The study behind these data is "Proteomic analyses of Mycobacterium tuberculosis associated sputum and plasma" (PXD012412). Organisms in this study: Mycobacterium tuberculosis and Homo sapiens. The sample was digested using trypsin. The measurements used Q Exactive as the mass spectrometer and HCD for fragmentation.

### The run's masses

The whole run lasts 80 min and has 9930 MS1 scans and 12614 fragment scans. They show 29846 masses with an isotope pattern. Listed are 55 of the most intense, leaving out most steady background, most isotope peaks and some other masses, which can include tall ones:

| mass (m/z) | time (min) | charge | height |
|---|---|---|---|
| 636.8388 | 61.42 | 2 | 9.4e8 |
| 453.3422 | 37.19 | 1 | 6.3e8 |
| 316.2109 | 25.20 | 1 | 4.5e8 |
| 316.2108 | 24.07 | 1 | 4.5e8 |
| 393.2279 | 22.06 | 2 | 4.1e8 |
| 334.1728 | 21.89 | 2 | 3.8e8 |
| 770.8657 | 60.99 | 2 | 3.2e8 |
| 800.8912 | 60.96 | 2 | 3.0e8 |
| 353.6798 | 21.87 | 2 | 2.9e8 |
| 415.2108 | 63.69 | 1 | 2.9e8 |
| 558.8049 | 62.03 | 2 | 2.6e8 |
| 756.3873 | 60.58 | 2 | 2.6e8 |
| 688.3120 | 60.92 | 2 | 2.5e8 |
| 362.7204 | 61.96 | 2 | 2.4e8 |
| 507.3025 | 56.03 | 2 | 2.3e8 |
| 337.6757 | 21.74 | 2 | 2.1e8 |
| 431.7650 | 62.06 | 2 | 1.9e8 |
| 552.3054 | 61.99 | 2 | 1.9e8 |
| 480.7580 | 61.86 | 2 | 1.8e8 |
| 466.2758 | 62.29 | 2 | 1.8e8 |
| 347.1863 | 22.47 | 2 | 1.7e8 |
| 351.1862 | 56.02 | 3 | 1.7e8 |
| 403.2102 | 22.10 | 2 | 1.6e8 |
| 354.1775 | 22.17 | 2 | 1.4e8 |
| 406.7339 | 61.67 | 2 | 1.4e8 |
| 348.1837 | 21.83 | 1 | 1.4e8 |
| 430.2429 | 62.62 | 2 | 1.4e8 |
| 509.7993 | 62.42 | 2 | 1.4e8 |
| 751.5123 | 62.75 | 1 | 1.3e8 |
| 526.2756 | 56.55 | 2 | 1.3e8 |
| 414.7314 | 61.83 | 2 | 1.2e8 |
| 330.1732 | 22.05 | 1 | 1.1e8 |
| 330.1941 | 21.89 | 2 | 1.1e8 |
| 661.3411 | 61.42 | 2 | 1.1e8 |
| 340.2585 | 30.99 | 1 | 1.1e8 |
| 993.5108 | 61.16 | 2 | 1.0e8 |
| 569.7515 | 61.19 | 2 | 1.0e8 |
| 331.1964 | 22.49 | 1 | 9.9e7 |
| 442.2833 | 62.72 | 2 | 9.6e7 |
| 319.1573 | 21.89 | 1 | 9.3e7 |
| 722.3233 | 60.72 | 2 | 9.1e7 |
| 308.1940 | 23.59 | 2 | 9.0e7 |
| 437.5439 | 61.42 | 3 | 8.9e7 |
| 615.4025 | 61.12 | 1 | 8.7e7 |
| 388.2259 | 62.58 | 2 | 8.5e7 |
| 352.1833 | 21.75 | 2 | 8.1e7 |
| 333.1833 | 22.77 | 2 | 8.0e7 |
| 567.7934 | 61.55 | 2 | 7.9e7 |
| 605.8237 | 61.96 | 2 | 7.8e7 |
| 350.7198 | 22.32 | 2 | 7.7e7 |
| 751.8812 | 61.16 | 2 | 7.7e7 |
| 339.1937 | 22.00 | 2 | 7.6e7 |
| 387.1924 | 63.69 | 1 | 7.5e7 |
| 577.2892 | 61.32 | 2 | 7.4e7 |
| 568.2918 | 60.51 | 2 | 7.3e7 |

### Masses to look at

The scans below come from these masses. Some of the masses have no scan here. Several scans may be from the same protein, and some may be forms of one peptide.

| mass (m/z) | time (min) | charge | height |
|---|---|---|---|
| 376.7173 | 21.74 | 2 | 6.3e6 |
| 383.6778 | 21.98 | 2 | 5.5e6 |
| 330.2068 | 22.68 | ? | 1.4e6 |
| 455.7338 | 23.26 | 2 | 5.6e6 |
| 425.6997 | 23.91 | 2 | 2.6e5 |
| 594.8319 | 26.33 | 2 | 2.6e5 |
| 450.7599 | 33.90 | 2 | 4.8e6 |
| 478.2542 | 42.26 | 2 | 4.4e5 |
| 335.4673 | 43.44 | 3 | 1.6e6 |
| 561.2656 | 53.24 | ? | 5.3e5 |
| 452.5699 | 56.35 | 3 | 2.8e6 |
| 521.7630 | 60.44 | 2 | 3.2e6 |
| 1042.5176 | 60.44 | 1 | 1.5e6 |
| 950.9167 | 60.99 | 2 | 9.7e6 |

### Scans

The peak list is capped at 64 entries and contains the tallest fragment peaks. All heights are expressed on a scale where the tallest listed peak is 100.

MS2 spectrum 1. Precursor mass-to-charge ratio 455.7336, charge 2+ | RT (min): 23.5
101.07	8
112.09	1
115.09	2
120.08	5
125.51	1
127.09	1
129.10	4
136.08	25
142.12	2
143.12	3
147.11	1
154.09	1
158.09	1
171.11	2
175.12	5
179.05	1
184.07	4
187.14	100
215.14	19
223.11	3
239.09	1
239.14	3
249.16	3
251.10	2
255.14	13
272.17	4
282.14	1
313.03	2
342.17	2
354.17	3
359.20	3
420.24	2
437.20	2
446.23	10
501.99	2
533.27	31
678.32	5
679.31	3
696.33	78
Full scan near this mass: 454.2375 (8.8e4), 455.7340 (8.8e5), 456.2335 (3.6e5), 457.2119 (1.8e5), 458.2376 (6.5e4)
First choice: TLYSSSPR [0.99]
From: Plasma protease C1 inhibitor (SERPING1, P05155)
Interpreted peaks: 175.12 -> y1; 272.17 -> y2; 359.20 -> y3; 446.23 -> y4; 533.27 -> y5; 696.33 -> y6; 215.14 -> b2; 158.09 -> y1-NH3; 255.14 -> y2-NH3; 342.17 -> y3-NH3; 678.32 -> y6-H2O; 679.31 -> y6-NH3; 187.14 -> a2; 223.11 -> internal YS-CO; 251.10 -> internal YS; 112.09 -> immonium R-NH3; 136.08 -> immonium Y

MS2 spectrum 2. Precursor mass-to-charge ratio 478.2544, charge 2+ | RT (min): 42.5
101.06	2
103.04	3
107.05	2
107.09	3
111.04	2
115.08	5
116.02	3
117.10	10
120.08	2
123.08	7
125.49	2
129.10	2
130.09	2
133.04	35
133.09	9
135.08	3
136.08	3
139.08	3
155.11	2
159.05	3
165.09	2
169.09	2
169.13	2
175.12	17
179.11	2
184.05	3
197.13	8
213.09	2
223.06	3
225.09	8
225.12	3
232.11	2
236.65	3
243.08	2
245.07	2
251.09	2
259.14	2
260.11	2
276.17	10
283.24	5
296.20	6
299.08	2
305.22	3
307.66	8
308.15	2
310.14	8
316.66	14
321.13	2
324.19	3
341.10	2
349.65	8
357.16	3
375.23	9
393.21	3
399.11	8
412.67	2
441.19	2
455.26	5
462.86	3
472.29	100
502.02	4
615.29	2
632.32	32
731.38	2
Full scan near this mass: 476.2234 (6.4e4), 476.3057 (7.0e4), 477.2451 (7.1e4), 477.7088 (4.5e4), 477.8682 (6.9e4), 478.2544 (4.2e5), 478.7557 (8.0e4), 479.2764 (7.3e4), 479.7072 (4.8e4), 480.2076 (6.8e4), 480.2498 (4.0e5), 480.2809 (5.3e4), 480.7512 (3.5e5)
First choice: [-17.0265]-QLVC[+57.0215]PVTR [0.99]
From: Carboxypeptidase N subunit 2 (CPN2, P22792)
Interpreted peaks: 175.12 -> y1; 276.17 -> y2; 375.23 -> y3; 472.29 -> y4; 236.65 -> y4++; 632.32 -> y5; 316.66 -> y5++; 731.38 -> y6; 225.12 -> b2; 324.19 -> b3; 259.14 -> y2-NH3; 455.26 -> y4-NH3; 615.29 -> y5-NH3; 307.66 -> y5-H2O++; 308.15 -> y5-NH3++; 197.13 -> a2; 296.20 -> a3; 232.11 -> internal VC[+57.0215]-CO; 260.11 -> internal VC[+57.0215]; 357.16 -> internal VC[+57.0215]P; 133.04 -> immonium C(cam)

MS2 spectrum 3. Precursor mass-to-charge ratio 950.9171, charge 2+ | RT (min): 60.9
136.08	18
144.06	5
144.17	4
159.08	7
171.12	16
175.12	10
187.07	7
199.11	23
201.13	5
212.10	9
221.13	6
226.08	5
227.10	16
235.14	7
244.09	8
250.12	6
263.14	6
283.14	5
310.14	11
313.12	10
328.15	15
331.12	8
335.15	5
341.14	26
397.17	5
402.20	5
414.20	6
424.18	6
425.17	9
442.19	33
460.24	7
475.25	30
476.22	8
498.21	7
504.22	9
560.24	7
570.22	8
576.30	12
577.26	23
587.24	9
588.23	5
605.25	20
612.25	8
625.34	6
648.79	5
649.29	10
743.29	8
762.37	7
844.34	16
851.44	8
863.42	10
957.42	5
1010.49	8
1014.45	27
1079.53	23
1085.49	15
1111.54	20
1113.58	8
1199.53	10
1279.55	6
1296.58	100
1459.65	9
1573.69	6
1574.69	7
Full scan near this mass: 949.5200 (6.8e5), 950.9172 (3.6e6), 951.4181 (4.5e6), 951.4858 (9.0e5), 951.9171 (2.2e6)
First choice: TPENYPNAGLTMNYC[+57.0215]R [0.99]
From: Plasminogen (PLG, P00747)
Interpreted peaks: 175.12 -> y1; 335.15 -> y2; 498.21 -> y3; 612.25 -> y4; 743.29 -> y5; 844.34 -> y6; 957.42 -> y7; 1014.45 -> y8; 1085.49 -> y9; 1199.53 -> y10; 1296.58 -> y11; 648.79 -> y11++; 1459.65 -> y12; 1573.69 -> y13; 199.11 -> b2; 328.15 -> b3; 442.19 -> b4; 605.25 -> b5; 1279.55 -> y11-NH3; 310.14 -> b3-H2O; 424.18 -> b4-H2O; 425.17 -> b4-NH3; 587.24 -> b5-H2O; 588.23 -> b5-NH3; 171.12 -> a2; 414.20 -> a4; 577.26 -> a5; 212.10 -> internal PN; 226.08 -> internal EN-H2O; 227.10 -> internal PE; 244.09 -> internal EN; 283.14 -> internal PNA; 341.14 -> internal PEN; 136.08 -> immonium Y; 1574.69 -> y13 13C

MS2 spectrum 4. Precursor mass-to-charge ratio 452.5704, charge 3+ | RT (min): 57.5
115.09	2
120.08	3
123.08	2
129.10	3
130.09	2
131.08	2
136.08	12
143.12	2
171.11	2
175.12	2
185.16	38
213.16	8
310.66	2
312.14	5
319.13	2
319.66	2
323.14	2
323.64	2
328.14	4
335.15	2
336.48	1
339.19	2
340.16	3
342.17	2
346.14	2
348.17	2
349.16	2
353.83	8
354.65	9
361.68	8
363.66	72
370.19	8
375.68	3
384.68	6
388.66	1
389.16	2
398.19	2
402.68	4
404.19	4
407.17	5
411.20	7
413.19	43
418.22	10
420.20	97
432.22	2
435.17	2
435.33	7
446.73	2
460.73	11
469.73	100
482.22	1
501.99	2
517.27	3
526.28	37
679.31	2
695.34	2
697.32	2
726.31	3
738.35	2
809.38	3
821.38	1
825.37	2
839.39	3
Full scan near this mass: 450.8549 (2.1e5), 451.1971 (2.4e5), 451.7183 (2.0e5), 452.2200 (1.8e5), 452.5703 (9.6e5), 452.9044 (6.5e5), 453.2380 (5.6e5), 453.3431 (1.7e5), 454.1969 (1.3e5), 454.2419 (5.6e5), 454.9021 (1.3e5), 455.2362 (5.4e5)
First choice: none found

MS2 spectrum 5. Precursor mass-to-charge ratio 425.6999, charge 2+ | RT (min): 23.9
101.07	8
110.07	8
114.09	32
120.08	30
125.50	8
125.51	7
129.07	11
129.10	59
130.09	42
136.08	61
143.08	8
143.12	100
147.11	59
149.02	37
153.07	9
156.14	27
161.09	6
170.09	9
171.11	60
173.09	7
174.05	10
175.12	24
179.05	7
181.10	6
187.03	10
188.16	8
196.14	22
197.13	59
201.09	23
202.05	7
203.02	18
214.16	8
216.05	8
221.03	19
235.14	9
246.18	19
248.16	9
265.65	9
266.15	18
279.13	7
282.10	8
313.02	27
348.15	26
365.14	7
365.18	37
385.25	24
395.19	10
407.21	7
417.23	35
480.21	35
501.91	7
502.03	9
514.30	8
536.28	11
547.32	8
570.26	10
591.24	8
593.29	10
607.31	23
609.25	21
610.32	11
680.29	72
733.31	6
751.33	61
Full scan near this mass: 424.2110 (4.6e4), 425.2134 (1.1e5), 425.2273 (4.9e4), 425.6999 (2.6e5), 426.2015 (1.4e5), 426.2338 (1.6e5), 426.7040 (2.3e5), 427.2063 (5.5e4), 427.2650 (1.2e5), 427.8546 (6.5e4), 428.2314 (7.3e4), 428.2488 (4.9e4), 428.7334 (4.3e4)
First choice: VAAEDW[+31.9898]K [0.90]
From: Immunoglobulin alpha-2 heavy chain (P0DOX2) (or a close relative)
Interpreted peaks: 147.11 -> y1; 365.18 -> y2; 480.21 -> y3; 609.25 -> y4; 680.29 -> y5; 751.33 -> y6; 171.11 -> b2; 129.10 -> y1-H2O; 130.09 -> y1-NH3; 348.15 -> y2-NH3; 591.24 -> y4-H2O; 733.31 -> y6-H2O; 143.12 -> a2; 214.16 -> a3

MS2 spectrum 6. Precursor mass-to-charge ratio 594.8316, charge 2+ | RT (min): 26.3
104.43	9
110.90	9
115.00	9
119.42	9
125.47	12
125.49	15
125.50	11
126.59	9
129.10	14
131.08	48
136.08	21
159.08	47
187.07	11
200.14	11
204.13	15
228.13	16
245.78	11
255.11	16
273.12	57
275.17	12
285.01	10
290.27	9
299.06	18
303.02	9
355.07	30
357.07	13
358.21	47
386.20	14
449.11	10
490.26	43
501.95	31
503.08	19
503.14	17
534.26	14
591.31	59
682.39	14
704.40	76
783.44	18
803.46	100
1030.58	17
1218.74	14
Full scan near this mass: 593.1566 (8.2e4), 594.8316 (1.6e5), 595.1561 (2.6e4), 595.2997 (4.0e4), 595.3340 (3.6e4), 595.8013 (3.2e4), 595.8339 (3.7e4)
First choice: NGTLISISQQK [0.70]; alternatively another sequence or form [0.30]
From: Protein PRR14L (PRR14L, Q5THK1), if the peptide is right
Interpreted peaks: 275.17 -> y2; 490.26 -> y4; 803.46 -> y7; 273.12 -> b3; 386.20 -> b4; 129.10 -> y1-H2O; 255.11 -> b3-H2O; 358.21 -> a4

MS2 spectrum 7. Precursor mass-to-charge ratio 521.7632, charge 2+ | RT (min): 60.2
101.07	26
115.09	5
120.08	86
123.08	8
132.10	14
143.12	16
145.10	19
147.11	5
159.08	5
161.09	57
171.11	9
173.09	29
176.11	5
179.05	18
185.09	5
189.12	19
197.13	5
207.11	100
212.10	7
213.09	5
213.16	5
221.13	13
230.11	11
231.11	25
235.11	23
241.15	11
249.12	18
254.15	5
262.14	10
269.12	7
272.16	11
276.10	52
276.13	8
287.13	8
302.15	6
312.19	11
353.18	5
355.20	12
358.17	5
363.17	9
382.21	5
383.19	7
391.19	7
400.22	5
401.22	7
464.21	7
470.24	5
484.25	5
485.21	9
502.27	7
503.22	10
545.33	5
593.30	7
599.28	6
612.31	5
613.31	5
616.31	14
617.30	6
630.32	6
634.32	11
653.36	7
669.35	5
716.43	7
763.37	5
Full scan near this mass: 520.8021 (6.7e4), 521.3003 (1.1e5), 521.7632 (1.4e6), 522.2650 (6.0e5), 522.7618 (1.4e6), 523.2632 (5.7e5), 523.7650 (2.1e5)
First choice: SFQTGLFTAA [0.99]
From: Vitamin K-dependent protein S (PROS1, P07225)
Interpreted peaks: 161.09 -> y2; 262.14 -> y3; 235.11 -> b2; 363.17 -> b3; 464.21 -> b4; 634.32 -> b6; 503.22 -> b5-H2O; 616.31 -> b6-H2O; 617.30 -> b6-NH3; 763.37 -> b7-H2O; 207.11 -> a2; 254.15 -> internal TGL-H2O; 269.12 -> internal QTG-H2O; 272.16 -> internal TGL; 287.13 -> internal QTG; 400.22 -> internal QTGL; 101.07 -> immonium Q; 120.08 -> immonium F

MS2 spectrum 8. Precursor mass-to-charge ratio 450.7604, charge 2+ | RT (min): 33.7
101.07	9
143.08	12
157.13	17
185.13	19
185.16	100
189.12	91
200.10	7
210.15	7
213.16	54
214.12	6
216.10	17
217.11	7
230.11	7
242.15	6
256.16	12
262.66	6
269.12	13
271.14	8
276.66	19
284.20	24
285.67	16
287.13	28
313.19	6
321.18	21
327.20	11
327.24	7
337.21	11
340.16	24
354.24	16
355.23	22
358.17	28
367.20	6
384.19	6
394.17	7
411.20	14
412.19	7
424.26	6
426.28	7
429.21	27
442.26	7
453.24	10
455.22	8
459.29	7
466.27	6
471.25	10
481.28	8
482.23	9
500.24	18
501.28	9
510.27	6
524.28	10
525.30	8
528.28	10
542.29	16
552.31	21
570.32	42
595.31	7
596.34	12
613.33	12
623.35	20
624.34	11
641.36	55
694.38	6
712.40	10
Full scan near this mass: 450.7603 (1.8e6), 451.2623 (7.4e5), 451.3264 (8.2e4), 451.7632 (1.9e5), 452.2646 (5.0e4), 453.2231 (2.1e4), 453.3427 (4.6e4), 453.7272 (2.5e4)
First choice: not identified

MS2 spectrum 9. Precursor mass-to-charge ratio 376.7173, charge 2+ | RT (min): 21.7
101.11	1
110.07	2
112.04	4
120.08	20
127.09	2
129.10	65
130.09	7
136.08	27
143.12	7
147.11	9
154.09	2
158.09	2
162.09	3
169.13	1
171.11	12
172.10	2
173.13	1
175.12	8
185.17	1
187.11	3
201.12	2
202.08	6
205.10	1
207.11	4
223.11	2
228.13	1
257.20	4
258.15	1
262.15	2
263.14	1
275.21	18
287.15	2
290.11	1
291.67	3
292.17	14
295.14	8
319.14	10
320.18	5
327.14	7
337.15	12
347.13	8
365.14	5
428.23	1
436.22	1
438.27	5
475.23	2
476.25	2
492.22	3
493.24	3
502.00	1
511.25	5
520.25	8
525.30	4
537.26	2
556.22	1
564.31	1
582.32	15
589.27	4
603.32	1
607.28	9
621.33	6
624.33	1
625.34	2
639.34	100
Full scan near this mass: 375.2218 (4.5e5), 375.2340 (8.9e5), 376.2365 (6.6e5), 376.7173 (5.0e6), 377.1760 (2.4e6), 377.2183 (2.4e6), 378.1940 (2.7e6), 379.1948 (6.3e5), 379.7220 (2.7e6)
First choice: IGGSYKK [0.99]
From: Ceruloplasmin (CP, P00450)
Interpreted peaks: 147.11 -> y1; 275.21 -> y2; 438.27 -> y3; 525.30 -> y4; 582.32 -> y5; 291.67 -> y5++; 639.34 -> y6; 320.18 -> y6++; 171.11 -> b2; 228.13 -> b3; 129.10 -> y1-H2O; 130.09 -> y1-NH3; 257.20 -> y2-H2O; 564.31 -> y5-H2O; 621.33 -> y6-H2O; 143.12 -> a2; 202.08 -> internal GGS; 292.17 -> internal YK; 365.14 -> internal GGSY; 436.22 -> internal GSYK; 101.11 -> immonium K; 136.08 -> immonium Y

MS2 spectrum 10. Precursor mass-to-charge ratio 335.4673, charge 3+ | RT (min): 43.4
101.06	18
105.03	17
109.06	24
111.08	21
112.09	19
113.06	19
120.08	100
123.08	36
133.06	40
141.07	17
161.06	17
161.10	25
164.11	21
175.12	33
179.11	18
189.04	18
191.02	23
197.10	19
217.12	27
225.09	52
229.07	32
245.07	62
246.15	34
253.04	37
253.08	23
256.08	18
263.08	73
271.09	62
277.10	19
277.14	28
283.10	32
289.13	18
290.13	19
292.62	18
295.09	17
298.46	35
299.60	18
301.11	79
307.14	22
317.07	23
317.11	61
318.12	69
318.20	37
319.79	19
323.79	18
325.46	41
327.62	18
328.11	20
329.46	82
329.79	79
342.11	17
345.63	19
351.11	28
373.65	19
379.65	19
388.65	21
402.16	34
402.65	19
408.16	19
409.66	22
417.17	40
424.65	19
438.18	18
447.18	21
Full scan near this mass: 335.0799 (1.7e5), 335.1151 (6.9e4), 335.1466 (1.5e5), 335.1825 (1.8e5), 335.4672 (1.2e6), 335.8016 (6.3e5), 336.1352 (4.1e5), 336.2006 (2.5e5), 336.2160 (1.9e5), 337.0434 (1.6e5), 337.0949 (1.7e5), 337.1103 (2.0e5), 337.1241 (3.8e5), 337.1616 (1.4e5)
First choice: no reliable match

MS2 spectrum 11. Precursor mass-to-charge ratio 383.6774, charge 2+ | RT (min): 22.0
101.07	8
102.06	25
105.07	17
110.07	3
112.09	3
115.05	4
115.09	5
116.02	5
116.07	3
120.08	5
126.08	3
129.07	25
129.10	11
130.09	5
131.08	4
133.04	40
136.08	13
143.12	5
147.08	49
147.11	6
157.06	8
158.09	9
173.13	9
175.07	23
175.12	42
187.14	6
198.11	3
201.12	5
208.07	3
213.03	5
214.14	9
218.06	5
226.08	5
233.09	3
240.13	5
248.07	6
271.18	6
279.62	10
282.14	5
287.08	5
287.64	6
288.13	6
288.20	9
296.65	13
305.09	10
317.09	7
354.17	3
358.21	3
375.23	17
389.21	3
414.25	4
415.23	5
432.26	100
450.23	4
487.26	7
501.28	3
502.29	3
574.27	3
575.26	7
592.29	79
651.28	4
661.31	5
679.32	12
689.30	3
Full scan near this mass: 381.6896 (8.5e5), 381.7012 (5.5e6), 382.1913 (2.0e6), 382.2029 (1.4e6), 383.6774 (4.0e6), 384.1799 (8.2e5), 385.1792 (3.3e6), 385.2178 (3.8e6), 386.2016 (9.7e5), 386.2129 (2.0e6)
First choice: SSC[+57.0215]GSLR [0.99]
From: Carboxypeptidase N subunit 2 (CPN2, P22792)
Interpreted peaks: 175.12 -> y1; 288.20 -> y2; 375.23 -> y3; 432.26 -> y4; 592.29 -> y5; 296.65 -> y5++; 679.32 -> y6; 175.07 -> b2; 158.09 -> y1-NH3; 271.18 -> y2-NH3; 358.21 -> y3-NH3; 414.25 -> y4-H2O; 415.23 -> y4-NH3; 574.27 -> y5-H2O; 575.26 -> y5-NH3; 287.64 -> y5-H2O++; 288.13 -> y5-NH3++; 661.31 -> y6-H2O; 157.06 -> b2-H2O; 317.09 -> b3-H2O; 147.08 -> a2; 173.13 -> internal SL-CO; 201.12 -> internal SL; 218.06 -> internal C[+57.0215]G; 248.07 -> internal SC[+57.0215]; 287.08 -> internal SC[+57.0215]G-H2O; 305.09 -> internal SC[+57.0215]G; 112.09 -> immonium R-NH3; 133.04 -> immonium C(cam)

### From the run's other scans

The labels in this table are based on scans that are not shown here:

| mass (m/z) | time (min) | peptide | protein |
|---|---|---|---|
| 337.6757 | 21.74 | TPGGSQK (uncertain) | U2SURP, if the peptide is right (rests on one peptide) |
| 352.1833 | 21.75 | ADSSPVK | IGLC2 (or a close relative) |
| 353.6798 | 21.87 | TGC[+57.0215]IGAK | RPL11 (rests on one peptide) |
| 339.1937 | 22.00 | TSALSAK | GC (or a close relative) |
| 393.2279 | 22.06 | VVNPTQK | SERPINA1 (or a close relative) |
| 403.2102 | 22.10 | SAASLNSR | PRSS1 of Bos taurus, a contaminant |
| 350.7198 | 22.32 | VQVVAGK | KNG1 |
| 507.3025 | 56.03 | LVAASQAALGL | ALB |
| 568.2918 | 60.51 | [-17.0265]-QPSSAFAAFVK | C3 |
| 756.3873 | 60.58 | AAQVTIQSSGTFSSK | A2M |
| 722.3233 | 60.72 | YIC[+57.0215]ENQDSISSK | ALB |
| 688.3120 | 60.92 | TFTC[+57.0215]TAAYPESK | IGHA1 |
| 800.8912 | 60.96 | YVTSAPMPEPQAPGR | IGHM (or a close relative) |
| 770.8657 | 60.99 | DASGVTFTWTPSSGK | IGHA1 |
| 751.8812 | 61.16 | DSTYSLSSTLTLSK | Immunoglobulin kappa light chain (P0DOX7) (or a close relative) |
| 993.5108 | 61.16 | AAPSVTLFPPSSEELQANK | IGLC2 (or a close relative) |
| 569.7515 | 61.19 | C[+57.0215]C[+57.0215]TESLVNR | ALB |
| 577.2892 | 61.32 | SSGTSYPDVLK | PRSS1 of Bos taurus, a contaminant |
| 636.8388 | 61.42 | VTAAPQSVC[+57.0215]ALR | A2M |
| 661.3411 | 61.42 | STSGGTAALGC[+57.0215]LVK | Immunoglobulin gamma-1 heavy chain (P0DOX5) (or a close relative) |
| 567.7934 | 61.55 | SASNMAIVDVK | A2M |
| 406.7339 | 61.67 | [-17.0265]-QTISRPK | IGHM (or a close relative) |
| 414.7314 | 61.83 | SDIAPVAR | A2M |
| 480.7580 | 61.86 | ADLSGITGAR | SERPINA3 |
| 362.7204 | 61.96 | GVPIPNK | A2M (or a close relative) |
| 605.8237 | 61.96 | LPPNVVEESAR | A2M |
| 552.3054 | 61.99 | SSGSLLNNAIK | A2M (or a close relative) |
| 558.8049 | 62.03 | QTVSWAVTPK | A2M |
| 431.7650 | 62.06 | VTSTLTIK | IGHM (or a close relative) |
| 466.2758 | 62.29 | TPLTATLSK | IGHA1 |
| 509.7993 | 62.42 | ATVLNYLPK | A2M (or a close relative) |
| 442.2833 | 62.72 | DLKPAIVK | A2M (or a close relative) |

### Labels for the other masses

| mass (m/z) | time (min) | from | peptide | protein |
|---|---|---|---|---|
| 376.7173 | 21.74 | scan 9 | IGGSYKK | CP |
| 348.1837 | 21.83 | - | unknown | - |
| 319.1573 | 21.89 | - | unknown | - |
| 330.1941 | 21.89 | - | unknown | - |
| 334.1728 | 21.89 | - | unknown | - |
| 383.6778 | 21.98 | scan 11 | SSC[+57.0215]GSLR | CPN2 |
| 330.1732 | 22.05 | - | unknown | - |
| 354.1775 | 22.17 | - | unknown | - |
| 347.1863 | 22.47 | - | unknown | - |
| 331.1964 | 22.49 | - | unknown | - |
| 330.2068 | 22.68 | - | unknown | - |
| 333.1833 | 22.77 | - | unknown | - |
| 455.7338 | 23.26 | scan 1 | TLYSSSPR | SERPING1 |
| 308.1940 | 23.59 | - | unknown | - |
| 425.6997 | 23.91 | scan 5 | VAAEDW[+31.9898]K | Immunoglobulin alpha-2 heavy chain (P0DOX2) (or a close relative) |
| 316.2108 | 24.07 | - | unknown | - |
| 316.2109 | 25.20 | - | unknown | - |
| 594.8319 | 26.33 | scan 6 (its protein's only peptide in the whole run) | NGTLISISQQK (uncertain) | PRR14L, if the peptide is right (rests on one peptide) |
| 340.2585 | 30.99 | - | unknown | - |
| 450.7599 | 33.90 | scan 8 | unknown | - |
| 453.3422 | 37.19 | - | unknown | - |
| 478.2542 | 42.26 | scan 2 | [-17.0265]-QLVC[+57.0215]PVTR | CPN2 |
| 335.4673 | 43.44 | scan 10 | unknown | - |
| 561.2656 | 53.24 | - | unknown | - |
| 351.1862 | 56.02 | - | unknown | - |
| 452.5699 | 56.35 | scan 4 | unknown | - |
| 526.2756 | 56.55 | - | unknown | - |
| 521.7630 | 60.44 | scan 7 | SFQTGLFTAA | PROS1 |
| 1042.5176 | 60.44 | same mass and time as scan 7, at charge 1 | SFQTGLFTAA | PROS1 |
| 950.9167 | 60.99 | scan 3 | TPENYPNAGLTMNYC[+57.0215]R | PLG |
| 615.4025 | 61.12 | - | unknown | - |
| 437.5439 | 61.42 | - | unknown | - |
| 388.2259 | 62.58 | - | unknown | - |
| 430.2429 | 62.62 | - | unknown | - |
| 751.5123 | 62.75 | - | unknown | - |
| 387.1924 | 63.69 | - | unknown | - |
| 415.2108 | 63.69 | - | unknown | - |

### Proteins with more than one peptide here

- Scans 2 and 11: 2 peptides of Carboxypeptidase N subunit 2 (CPN2, P22792). These scans cover residues 442-449 and 527-533 of its 545 residues.